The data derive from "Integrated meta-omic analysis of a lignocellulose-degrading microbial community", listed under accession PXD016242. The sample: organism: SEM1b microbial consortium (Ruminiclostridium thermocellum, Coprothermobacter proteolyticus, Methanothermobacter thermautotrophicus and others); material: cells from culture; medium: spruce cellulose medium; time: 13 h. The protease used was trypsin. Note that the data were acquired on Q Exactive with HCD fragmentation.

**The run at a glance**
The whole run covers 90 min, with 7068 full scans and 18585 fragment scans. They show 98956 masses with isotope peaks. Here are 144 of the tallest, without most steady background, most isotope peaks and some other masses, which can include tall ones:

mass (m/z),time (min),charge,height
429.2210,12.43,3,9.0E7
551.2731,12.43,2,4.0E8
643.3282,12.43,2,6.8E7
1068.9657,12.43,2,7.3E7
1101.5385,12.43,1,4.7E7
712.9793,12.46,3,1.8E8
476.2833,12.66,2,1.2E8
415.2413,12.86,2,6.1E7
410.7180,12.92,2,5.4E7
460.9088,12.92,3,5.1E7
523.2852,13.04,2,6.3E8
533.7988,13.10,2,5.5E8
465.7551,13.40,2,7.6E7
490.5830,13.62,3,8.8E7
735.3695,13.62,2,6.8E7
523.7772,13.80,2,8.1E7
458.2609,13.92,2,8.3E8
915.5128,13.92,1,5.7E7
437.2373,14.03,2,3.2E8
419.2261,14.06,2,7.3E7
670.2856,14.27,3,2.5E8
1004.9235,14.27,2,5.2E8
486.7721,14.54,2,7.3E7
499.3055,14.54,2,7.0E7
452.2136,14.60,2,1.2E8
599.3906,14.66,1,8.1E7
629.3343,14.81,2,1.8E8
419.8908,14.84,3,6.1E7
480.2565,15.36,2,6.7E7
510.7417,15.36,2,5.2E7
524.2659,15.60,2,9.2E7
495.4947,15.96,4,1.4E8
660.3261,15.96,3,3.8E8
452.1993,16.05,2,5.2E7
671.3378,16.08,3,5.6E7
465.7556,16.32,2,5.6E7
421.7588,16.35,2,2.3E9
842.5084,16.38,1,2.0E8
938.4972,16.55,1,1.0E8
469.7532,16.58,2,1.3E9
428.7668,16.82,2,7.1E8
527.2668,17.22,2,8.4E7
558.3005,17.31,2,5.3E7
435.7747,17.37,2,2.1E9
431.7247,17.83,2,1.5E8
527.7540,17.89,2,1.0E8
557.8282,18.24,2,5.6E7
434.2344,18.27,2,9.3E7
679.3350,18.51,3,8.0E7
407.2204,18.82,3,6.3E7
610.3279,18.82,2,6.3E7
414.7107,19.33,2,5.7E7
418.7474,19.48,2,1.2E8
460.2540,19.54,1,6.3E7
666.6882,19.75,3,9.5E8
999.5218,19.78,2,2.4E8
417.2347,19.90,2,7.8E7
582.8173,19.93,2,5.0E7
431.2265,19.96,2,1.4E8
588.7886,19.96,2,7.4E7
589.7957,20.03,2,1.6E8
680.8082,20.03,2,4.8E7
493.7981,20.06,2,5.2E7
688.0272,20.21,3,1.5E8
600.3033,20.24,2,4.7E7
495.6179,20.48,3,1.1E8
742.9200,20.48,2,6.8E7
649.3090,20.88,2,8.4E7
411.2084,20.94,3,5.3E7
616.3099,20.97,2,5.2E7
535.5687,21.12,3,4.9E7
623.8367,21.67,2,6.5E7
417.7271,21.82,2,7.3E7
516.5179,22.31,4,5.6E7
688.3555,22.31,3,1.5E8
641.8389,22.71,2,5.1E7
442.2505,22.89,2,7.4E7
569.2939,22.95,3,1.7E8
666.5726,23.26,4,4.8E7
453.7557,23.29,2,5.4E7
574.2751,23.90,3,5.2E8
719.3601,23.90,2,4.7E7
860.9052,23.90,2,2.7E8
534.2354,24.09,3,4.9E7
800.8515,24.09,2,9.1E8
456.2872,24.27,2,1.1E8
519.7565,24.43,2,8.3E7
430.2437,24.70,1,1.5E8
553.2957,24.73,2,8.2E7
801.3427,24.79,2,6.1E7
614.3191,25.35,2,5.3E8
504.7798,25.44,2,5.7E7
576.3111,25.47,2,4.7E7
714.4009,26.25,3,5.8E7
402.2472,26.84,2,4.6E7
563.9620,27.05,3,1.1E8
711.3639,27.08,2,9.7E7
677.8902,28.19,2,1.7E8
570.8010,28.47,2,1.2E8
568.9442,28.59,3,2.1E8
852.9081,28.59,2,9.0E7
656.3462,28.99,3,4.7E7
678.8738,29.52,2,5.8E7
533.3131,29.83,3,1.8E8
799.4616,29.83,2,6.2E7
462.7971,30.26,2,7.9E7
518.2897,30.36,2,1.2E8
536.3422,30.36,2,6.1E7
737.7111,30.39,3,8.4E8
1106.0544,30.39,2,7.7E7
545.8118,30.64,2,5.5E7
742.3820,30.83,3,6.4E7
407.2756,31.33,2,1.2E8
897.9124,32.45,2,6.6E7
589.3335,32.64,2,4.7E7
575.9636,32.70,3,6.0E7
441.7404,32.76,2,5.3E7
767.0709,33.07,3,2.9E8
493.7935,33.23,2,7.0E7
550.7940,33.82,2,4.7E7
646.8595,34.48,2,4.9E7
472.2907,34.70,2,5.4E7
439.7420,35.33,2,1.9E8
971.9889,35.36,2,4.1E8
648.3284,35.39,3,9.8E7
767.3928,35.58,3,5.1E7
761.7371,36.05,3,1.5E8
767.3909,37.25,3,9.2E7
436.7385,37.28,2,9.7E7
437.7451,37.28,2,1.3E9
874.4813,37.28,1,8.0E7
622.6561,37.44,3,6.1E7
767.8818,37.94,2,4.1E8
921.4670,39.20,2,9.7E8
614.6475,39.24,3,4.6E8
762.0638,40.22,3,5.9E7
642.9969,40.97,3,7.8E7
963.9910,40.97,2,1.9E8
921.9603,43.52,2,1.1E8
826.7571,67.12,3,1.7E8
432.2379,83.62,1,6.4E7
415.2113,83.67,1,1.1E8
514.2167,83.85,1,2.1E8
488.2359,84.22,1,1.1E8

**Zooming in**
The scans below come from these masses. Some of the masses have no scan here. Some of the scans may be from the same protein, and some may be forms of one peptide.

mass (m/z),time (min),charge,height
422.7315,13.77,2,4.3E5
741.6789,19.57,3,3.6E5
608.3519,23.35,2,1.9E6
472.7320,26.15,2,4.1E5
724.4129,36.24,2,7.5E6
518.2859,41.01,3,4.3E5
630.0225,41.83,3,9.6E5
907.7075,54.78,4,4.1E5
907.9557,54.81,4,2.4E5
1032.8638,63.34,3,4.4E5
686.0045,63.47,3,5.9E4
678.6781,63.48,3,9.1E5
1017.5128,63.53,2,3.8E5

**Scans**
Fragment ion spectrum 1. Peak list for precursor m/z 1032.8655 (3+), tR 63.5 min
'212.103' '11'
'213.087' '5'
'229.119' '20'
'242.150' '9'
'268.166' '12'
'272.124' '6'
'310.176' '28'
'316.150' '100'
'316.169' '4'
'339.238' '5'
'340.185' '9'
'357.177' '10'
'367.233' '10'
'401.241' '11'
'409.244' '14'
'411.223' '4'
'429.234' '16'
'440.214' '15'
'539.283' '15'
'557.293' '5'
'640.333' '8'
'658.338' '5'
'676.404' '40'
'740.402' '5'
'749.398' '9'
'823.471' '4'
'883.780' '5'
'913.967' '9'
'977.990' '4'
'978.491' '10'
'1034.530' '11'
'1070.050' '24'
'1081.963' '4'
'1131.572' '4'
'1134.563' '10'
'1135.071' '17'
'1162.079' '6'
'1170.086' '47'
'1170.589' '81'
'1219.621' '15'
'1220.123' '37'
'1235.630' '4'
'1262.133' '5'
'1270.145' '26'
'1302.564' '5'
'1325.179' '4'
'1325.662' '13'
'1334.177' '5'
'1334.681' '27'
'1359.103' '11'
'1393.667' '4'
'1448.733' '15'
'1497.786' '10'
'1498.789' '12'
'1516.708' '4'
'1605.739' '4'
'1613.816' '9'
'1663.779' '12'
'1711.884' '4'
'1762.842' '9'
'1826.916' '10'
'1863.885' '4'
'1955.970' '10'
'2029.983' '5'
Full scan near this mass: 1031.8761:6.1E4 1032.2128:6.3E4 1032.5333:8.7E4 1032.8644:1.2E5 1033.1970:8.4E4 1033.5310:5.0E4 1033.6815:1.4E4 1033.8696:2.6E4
Suggested sequence: SIDLQTVAEALENVDFNREQFPGLVYK at M+1
Estimated confidence: firm
Annotated peaks: 310.176 = y2, 409.244 = y3, 676.404 = y6, 823.471 = y7, 1497.786 = y12, 749.398 = y12²⁺, 1711.884 = y14, 977.990 = y16²⁺, 1034.530 = y17²⁺, 1070.050 = y18²⁺, 1134.563 = y19²⁺, 1170.086 = y20²⁺, 1219.621 = y21²⁺, 1270.145 = y22²⁺, 1334.177 = y23²⁺, 316.150 = b3, 429.234 = b4, 557.293 = b5, 658.338 = b6, 1325.179 = y23-H2O²⁺, 1325.662 = y23-NH3²⁺, 411.223 = b4-H2O, 539.283 = b5-H2O, 640.333 = b6-H2O, 401.241 = a4, 229.119 = int ID, 242.150 = int LQ, 268.166 = int PGL, 272.124 = int AEA, 357.177 = int DLQ, 367.233 = int PGLV, 978.491 = y16²⁺ isotope, 1135.071 = y19²⁺ isotope, 1170.589 = y20²⁺ isotope, 1220.123 = y21²⁺ isotope, 1334.681 = y23²⁺ isotope, 1498.789 = y12 isotope

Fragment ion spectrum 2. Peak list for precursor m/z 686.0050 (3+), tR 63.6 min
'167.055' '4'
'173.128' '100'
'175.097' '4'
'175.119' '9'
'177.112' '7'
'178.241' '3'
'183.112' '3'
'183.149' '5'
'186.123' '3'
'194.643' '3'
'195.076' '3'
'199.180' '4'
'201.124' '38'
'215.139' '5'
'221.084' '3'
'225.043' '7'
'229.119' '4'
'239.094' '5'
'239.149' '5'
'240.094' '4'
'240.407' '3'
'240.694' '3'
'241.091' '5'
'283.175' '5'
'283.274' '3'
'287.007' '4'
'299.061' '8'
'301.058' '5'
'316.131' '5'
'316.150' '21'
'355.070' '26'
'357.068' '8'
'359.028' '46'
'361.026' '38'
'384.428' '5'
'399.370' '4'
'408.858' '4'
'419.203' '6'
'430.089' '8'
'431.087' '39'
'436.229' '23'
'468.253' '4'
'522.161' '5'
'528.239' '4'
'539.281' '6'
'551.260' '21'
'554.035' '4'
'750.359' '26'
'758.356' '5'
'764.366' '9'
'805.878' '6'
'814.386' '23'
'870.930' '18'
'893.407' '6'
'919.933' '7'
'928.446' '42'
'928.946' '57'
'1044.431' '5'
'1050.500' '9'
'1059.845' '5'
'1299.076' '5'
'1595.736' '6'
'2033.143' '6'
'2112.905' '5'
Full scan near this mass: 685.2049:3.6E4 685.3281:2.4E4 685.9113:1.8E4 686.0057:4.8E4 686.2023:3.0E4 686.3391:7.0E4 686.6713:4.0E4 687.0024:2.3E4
Suggested sequence: SIDLQTVAEALENVDFNR + a sodium ion in place of a proton (+21.982 Da) (site open)
Estimated confidence: good
Annotated peaks: 175.119 = y1, 436.229 = y3, 551.260 = y4, 764.366 = y6, 893.407 = y7, 750.359 = y13²⁺, 814.386 = y14²⁺, 870.930 = y15²⁺, 928.446 = y16²⁺, 201.124 = b2, 316.150 = b3, 1050.500 = b10, 419.203 = y3-NH3, 805.878 = y14-NH3²⁺, 919.933 = y16-NH3²⁺, 183.112 = b2-H2O, 539.281 = b5-H2O, 173.128 = a2, 229.119 = int ID, 928.946 = y16²⁺ isotope

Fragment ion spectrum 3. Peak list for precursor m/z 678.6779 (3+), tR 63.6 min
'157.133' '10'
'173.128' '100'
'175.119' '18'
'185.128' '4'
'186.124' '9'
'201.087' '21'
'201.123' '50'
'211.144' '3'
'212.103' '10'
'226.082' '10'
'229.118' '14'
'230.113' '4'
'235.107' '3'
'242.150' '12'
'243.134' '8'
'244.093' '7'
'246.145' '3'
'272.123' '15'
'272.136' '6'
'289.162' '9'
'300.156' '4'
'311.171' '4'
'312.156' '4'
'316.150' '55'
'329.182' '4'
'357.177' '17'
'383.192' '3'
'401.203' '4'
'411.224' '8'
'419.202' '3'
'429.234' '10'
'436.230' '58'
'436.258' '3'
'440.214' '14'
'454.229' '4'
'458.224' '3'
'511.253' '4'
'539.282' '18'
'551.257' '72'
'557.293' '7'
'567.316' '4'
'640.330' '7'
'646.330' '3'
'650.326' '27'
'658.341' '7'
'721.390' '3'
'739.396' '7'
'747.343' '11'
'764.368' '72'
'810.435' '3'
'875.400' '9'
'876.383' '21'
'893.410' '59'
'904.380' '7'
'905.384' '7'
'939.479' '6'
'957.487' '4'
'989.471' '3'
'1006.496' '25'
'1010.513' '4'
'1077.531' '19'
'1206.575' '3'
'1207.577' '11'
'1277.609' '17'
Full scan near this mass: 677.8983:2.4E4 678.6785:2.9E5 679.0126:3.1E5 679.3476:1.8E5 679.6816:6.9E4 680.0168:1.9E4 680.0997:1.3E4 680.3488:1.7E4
Compared with scan 2, this peptide measures about 21.98 Da lighter. The peaks in common include that scan's b2, b3, y1, y3, y4, y6 and y7.
Suggested sequence: SIDLQTVAEALENVDFNR
Estimated confidence: firm
Annotated peaks: 175.119 = y1, 289.162 = y2, 436.230 = y3, 551.257 = y4, 650.326 = y5, 764.368 = y6, 893.410 = y7, 1006.496 = y8, 1077.531 = y9, 1206.575 = y10, 1277.609 = y11, 201.123 = b2, 316.150 = b3, 429.234 = b4, 557.293 = b5, 658.341 = b6, 957.487 = b9, 272.136 = y2-NH3, 419.202 = y3-NH3, 747.343 = y6-NH3, 875.400 = y7-H2O, 876.383 = y7-NH3, 989.471 = y8-NH3, 411.224 = b4-H2O, 539.282 = b5-H2O, 640.330 = b6-H2O, 739.396 = b7-H2O, 810.435 = b8-H2O, 939.479 = b9-H2O, 1010.513 = b10-H2O, 173.128 = a2, 157.133 = int AL-CO, 185.128 = int AL, 201.087 = int AE, 212.103 = int QT-H2O, 226.082 = int EN-H2O, 229.118 = int ID, 230.113 = int QT, 242.150 = int LQ, 243.134 = int LE, 244.093 = int EN, 272.123 = int AEA, 300.156 = int VAE, 311.171 = int QTV-H2O, 329.182 = int QTV, 357.177 = int DLQ, 401.203 = int TVAE, 458.224 = int DLQT

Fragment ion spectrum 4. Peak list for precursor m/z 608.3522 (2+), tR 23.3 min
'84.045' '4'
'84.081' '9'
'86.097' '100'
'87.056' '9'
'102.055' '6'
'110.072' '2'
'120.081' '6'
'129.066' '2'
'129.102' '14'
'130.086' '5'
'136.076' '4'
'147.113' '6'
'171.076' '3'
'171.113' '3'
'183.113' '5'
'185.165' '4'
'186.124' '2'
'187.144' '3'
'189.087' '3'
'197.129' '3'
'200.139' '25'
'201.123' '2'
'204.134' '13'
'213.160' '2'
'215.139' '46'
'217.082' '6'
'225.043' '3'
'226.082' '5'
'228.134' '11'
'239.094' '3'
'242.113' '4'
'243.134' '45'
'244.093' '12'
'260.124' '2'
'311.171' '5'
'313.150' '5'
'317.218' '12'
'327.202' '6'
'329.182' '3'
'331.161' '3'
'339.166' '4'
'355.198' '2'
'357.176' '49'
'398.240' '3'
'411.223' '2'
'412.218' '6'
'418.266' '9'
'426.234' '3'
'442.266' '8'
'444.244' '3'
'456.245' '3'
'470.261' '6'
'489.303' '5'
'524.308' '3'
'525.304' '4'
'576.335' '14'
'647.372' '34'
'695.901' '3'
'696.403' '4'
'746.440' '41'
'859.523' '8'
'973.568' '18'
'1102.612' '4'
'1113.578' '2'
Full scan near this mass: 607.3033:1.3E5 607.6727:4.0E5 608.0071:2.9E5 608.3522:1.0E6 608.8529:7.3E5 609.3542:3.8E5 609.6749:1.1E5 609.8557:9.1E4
Suggested sequence: IENIVASATLGK
Estimated confidence: firm
Annotated peaks: 147.113 = y1, 204.134 = y2, 317.218 = y3, 418.266 = y4, 489.303 = y5, 576.335 = y6, 647.372 = y7, 746.440 = y8, 859.523 = y9, 973.568 = y10, 1102.612 = y11, 243.134 = b2, 357.176 = b3, 470.261 = b4, 129.102 = y1-H2O, 130.086 = y1-NH3, 186.124 = y2-H2O, 339.166 = b3-H2O, 215.139 = a2, 329.182 = a3, 442.266 = a4, 171.113 = int VA, 185.165 = int IV-CO, 200.139 = int NI-CO, 213.160 = int IV, 226.082 = int EN-H2O, 228.134 = int NI, 242.113 = int SAT-H2O, 244.093 = int EN, 260.124 = int SAT, 327.202 = int NIV, 331.161 = int ASAT, 398.240 = int NIVA, 456.245 = int ENIV, 84.045 = imm E-H2O, 84.081 = imm K-NH3, 86.097 = imm L/I, 87.056 = imm N, 102.055 = imm E

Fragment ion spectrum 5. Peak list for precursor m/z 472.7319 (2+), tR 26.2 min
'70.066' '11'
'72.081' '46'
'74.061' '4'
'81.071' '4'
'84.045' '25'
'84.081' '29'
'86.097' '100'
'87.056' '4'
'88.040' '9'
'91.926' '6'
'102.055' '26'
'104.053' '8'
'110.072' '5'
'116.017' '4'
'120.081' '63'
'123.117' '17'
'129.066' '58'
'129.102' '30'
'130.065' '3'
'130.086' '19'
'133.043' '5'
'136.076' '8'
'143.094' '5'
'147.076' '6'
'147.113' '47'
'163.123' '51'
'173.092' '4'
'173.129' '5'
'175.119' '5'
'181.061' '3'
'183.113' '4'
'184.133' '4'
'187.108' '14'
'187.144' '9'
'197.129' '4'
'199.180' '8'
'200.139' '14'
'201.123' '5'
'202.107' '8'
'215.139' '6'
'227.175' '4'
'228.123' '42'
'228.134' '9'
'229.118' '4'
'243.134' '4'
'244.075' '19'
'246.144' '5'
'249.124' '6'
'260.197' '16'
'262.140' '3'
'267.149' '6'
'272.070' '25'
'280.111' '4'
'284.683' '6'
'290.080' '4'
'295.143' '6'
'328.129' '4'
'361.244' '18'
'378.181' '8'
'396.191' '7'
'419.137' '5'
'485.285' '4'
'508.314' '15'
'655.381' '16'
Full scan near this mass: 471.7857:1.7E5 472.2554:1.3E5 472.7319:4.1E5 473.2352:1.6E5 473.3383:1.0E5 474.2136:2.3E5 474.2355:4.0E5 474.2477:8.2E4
Suggested sequence: EC(cam)FFTIK
Estimated confidence: good
Annotated peaks: 147.113 = y1, 260.197 = y2, 361.244 = y3, 508.314 = y4, 655.381 = y5, 290.080 = b2, 129.102 = y1-H2O, 130.086 = y1-NH3, 246.144 = y4-NH3²⁺, 272.070 = b2-H2O, 419.137 = b3-H2O, 102.055 = a1, 378.181 = int FFT-H2O, 396.191 = int FFT, 74.061 = imm T, 84.045 = imm E-H2O, 84.081 = imm K-NH3, 86.097 = imm L/I, 120.081 = imm F, 133.043 = imm C(cam)

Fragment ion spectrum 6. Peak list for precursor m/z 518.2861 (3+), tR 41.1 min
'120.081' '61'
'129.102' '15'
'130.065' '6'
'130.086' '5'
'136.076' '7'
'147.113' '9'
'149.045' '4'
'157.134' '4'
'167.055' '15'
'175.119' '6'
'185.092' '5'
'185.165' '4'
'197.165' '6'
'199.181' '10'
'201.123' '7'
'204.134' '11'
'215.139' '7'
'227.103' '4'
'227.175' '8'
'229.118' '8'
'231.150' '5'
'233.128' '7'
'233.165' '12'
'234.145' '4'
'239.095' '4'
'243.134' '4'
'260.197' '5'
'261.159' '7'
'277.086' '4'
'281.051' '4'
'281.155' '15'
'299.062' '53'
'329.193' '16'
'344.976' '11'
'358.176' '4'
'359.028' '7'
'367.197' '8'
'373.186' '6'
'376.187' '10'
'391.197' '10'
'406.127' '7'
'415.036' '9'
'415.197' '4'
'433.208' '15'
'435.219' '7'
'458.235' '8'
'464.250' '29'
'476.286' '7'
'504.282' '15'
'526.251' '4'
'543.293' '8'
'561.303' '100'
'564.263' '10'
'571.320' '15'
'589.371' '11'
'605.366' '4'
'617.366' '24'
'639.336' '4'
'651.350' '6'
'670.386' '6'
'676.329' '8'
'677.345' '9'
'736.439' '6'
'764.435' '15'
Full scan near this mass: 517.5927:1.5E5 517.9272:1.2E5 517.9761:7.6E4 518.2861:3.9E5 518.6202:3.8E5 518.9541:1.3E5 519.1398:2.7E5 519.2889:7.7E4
Suggested sequence: KFDIIFLDPPYGK
Estimated confidence: firm
Annotated peaks: 147.113 = y1, 204.134 = y2, 367.197 = y3, 464.250 = y4, 561.303 = y5, 281.155 = y5²⁺, 676.329 = y6, 639.336 = y11²⁺, 391.197 = b3, 504.282 = b4, 617.366 = b5, 764.435 = b6, 129.102 = y1-H2O, 130.086 = y1-NH3, 373.186 = b3-H2O, 476.286 = a4, 589.371 = a5, 736.439 = a6, 199.181 = int II-CO, 201.123 = int DI-CO, 227.175 = int II, 229.118 = int DI, 233.165 = int IF-CO, 261.159 = int IF, 358.176 = int PPY, 376.187 = int FDI, 415.197 = int PPYG, 120.081 = imm F, 136.076 = imm Y

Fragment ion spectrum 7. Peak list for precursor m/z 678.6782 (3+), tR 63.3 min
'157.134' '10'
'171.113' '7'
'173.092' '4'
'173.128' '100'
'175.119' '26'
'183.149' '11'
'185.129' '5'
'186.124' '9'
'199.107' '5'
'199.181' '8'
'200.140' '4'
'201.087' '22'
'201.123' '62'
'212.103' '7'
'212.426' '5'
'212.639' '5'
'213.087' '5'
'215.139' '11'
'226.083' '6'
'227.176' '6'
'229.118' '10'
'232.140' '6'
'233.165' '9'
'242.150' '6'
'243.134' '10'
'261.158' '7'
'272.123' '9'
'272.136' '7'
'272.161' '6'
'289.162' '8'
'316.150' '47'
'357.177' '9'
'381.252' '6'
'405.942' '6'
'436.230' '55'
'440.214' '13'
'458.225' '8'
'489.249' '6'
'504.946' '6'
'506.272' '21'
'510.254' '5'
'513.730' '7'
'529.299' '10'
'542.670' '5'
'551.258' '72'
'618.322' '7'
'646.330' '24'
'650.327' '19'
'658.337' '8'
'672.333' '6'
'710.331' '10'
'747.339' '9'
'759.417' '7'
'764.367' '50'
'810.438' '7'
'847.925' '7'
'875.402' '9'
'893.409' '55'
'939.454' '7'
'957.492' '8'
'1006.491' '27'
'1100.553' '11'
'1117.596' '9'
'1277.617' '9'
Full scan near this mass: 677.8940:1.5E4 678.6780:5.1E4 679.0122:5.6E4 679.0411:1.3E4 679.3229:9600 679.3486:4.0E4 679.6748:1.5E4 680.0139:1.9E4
Same precursor as scan 3 and at about the same time. Recurring here: scan 3's y2, y3, y4, y5, y6, y7, y8 and y11.
Suggested sequence: SIDLQTVAEALENVDFNR
Estimated confidence: firm
Annotated peaks: 175.119 = y1, 289.162 = y2, 436.230 = y3, 551.258 = y4, 650.327 = y5, 764.367 = y6, 893.409 = y7, 1006.491 = y8, 1277.617 = y11, 201.123 = b2, 316.150 = b3, 658.337 = b6, 957.492 = b9, 272.136 = y2-NH3, 747.339 = y6-NH3, 875.402 = y7-H2O, 810.438 = b8-H2O, 173.128 = a2, 157.134 = int AL-CO, 171.113 = int VA, 173.092 = int AE-CO, 185.129 = int AL, 201.087 = int AE, 215.139 = int LE-CO, 229.118 = int ID, 242.150 = int LQ, 243.134 = int LE, 272.123 = int AEA, 272.161 = int TVA, 357.177 = int DLQ, 458.225 = int DLQT

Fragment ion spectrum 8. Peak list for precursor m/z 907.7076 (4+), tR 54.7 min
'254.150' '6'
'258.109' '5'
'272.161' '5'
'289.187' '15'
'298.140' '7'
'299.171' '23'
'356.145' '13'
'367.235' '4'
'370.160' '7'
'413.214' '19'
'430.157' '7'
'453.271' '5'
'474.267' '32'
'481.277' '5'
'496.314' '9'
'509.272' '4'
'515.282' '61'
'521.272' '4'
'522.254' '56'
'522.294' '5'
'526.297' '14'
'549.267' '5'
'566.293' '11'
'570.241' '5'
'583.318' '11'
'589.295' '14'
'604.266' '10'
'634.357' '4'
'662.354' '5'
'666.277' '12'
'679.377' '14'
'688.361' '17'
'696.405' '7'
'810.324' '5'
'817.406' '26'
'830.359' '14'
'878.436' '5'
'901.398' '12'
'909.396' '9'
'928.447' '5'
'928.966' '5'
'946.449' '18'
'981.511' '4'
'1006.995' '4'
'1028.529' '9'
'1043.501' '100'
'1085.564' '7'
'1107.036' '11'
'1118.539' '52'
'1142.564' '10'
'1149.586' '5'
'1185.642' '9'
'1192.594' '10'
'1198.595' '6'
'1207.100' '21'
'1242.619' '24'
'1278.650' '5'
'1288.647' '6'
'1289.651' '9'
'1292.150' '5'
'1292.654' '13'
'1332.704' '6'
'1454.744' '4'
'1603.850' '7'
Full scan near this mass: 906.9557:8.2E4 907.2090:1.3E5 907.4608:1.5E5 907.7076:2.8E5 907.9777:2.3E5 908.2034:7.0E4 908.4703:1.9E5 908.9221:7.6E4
Suggested sequence: SIAENDIIVHEGIIVAEHDIEDAVPEEVDGLER at M+2
Estimated confidence: good
Annotated peaks: 474.267 = y4, 589.295 = y5, 688.361 = y6, 817.406 = y7, 946.449 = y8, 1043.501 = y9, 522.254 = y9²⁺, 1142.564 = y10, 272.161 = b3, 1028.529 = b19²⁺, 1149.586 = b21²⁺, 1207.100 = b22²⁺, 1242.619 = b23²⁺, 1292.150 = b24²⁺, 254.150 = b3-H2O, 1198.595 = b22-NH3²⁺, 356.145 = int PEE, 430.157 = int AEND, 570.241 = int PEEVD, 1292.654 = b24²⁺ isotope

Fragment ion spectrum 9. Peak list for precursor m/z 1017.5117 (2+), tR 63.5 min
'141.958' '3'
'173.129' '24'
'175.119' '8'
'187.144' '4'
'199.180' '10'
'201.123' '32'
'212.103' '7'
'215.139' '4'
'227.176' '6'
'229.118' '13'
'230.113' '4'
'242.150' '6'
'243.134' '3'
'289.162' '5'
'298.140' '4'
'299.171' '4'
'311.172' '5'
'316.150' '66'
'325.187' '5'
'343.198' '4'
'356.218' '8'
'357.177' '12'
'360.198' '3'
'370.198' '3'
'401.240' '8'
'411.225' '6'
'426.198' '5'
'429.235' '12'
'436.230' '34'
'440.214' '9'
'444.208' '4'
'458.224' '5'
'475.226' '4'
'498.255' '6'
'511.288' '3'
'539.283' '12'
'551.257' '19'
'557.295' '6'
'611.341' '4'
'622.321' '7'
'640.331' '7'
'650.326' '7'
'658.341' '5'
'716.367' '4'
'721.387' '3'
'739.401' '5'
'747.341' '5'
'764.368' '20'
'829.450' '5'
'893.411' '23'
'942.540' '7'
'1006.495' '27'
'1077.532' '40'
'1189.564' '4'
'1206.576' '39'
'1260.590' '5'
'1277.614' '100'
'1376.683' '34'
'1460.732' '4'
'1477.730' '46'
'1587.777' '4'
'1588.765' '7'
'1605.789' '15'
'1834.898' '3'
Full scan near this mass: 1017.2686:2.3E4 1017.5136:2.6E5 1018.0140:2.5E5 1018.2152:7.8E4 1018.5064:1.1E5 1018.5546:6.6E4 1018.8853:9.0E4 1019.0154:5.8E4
Same neutral mass as scan 3, in a different charge state and at about the same time. The peaks in common include scan 3's y4, y5, y6, y7, y8, y9, y10 and y11.
Suggested sequence: SIDLQTVAEALENVDFNR
Estimated confidence: firm
Annotated peaks: 175.119 = y1, 289.162 = y2, 436.230 = y3, 551.257 = y4, 650.326 = y5, 764.368 = y6, 893.411 = y7, 1006.495 = y8, 1077.532 = y9, 1206.576 = y10, 1277.614 = y11, 1376.683 = y12, 1477.730 = y13, 1605.789 = y14, 201.123 = b2, 316.150 = b3, 429.235 = b4, 557.295 = b5, 658.341 = b6, 747.341 = y6-NH3, 1260.590 = y11-NH3, 1587.777 = y14-H2O, 1588.765 = y14-NH3, 298.140 = b3-H2O, 411.225 = b4-H2O, 539.283 = b5-H2O, 640.331 = b6-H2O, 739.401 = b7-H2O, 173.129 = a2, 401.240 = a4, 212.103 = int QT-H2O, 215.139 = int LE-CO, 229.118 = int ID, 230.113 = int QT, 242.150 = int LQ, 243.134 = int LE, 325.187 = int LQT-H2O, 343.198 = int LQT, 357.177 = int DLQ, 458.224 = int DLQT

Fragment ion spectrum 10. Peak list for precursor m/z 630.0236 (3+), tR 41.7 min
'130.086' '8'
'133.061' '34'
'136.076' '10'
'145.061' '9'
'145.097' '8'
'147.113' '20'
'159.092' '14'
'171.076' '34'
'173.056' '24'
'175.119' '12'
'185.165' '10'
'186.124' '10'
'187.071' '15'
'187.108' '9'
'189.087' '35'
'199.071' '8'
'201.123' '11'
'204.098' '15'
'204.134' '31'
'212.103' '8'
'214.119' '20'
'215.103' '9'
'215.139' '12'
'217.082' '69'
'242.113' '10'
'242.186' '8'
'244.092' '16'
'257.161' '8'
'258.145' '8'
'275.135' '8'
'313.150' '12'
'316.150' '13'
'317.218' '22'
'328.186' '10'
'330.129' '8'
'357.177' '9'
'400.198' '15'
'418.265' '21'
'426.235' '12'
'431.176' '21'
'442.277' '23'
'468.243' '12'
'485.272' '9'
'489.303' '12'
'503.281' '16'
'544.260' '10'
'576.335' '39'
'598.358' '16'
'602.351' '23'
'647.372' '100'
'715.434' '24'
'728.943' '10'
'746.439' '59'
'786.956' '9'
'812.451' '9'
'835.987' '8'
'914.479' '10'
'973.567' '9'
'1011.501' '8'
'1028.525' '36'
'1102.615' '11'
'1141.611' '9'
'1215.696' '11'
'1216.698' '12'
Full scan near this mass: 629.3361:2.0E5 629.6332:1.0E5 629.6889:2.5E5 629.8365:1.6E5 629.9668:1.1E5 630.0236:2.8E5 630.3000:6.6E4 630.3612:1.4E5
Suggested sequence: TDVDIKIENIVASATLGK at M+1
Estimated confidence: firm
Annotated peaks: 147.113 = y1, 204.134 = y2, 317.218 = y3, 418.265 = y4, 489.303 = y5, 576.335 = y6, 647.372 = y7, 746.439 = y8, 973.567 = y10, 1102.615 = y11, 1215.696 = y12, 728.943 = y14²⁺, 835.987 = y16²⁺, 217.082 = b2, 316.150 = b3, 431.176 = b4, 544.260 = b5, 914.479 = b8, 1028.525 = b9, 1141.611 = b10, 130.086 = y1-NH3, 186.124 = y2-H2O, 187.108 = y2-NH3, 201.123 = y4-NH3²⁺, 199.071 = b2-H2O, 1011.501 = b9-NH3, 189.087 = a2, 215.103 = int DV, 215.139 = int TL, 242.186 = int IK, 244.092 = int EN, 258.145 = int VAS, 328.186 = int VDI, 330.129 = int DVD, 357.177 = int IEN, 485.272 = int KIEN, 1216.698 = y12 isotope

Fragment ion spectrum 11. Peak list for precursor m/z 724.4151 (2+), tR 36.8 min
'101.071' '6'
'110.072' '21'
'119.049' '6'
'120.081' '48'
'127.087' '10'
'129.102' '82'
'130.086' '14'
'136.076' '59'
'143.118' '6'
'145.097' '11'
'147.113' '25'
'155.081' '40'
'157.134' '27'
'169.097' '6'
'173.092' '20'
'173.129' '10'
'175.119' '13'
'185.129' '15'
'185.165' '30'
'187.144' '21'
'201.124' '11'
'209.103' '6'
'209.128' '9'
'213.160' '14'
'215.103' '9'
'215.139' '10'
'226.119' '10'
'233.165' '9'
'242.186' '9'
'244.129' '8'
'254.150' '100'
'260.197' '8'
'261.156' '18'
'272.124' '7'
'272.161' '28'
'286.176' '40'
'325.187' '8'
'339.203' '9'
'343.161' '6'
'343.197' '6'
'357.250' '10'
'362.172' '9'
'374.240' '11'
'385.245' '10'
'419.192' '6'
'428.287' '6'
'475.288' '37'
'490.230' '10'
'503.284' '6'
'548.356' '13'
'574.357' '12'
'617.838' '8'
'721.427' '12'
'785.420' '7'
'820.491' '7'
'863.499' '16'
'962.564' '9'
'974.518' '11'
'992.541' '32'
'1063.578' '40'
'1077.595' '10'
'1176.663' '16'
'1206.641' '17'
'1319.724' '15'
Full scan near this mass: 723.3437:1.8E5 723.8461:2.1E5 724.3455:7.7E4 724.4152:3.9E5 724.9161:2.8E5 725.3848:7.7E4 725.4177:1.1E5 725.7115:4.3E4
Suggested sequence: ATVIAGDVFVTLNK
Estimated confidence: firm
Annotated peaks: 147.113 = y1, 261.156 = y2, 374.240 = y3, 475.288 = y4, 574.357 = y5, 721.427 = y6, 820.491 = y7, 992.541 = y9, 1063.578 = y10, 1176.663 = y11, 173.092 = b2, 272.161 = b3, 385.245 = b4, 129.102 = y1-H2O, 130.086 = y1-NH3, 244.129 = y2-NH3, 155.081 = b2-H2O, 254.150 = b3-H2O, 145.097 = a2, 357.250 = a4, 157.134 = int IA-CO, 173.129 = int TV-CO, 185.129 = int IA, 185.165 = int VI-CO, 187.144 = int TL-CO, 201.124 = int TV, 213.160 = int VI, 215.103 = int DV, 215.139 = int TL, 272.124 = int GDV, 343.161 = int AGDV, 362.172 = int DVF, 419.192 = int GDVF, 120.081 = imm F
Likely co-fragmented peptide: KLEDVTVDFLIR, charge 2, m/z 724.41; its peaks: 175.119 = y1, 242.186 = b2, 548.356 = y4, 863.499 = y7, 962.564 = y8, 1077.595 = y9, 1206.641 = y10, 1319.724 = y11

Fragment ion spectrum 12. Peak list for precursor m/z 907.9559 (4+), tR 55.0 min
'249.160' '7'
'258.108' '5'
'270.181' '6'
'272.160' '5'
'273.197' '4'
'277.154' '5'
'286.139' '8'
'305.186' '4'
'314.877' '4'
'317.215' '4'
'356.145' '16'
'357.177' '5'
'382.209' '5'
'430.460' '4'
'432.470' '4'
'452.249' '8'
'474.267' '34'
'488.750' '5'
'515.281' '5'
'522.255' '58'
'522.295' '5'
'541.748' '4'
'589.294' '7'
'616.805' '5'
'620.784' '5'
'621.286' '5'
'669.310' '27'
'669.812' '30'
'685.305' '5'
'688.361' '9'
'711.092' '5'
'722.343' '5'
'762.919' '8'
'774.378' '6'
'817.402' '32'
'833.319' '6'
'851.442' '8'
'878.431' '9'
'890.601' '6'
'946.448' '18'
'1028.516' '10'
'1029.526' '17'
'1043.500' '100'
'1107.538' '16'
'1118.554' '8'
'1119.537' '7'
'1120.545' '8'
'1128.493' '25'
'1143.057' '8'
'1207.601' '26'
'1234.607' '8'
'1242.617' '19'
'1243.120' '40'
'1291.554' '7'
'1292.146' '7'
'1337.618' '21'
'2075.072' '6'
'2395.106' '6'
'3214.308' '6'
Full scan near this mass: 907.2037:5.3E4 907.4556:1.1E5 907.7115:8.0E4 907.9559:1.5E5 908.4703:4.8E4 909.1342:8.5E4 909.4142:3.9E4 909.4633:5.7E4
Suggested sequence: SIAENDIIVHEGIIVAEHDIEDAVPEEVDGLER at M+3
Estimated confidence: good
Annotated peaks: 474.267 = y4, 589.294 = y5, 688.361 = y6, 817.402 = y7, 946.448 = y8, 1043.500 = y9, 522.255 = y9²⁺, 272.160 = b3, 1028.516 = b19²⁺, 1242.617 = b23²⁺, 1292.146 = b24²⁺, 286.139 = int DAV, 356.145 = int PEE, 1243.120 = b23²⁺ isotope

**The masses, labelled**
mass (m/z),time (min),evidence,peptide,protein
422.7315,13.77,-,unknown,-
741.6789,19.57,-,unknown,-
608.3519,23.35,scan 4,IENIVASATLGK,tbp
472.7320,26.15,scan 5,EC(cam)FFTIK,Methyltransferase (A3DEY0)
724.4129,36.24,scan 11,ATVIAGDVFVTLNK,Methyltransferase (A3DEY0)
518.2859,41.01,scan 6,KFDIIFLDPPYGK,Methyltransferase (A3DEY0)
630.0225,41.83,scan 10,TDVDIKIENIVASATLGK at M+1,tbp
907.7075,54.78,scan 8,SIAENDIIVHEGIIVAEHDIEDAVPEEVDGLER at M+2,Methyltransferase (A3DEY0)
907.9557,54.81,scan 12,SIAENDIIVHEGIIVAEHDIEDAVPEEVDGLER at M+3,Methyltransferase (A3DEY0)
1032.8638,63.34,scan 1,SIDLQTVAEALENVDFNREQFPGLVYK at M+1,tbp
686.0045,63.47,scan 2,SIDLQTVAEALENVDFNR with a sodium ion in place of a proton (+21.982 Da) (unlocalised),tbp
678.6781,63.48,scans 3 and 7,SIDLQTVAEALENVDFNR,tbp
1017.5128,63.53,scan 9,SIDLQTVAEALENVDFNR,tbp

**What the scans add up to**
- Scans 1, 2, 3, 4, 7, 9 and 10: 4 peptides of TATA-box-binding protein (tbp, O27664, Methanothermobacter thermautotrophicus). These scans cover residues 2-46 of its 181 residues.
- Scans 5, 6, 8, 11 and 12: 4 peptides of Methyltransferase (Cthe_1277, A3DEY0, Acetivibrio thermocellus). These scans cover residues 100-106, 118-131, 138-150 and 159-191 of its 210 residues.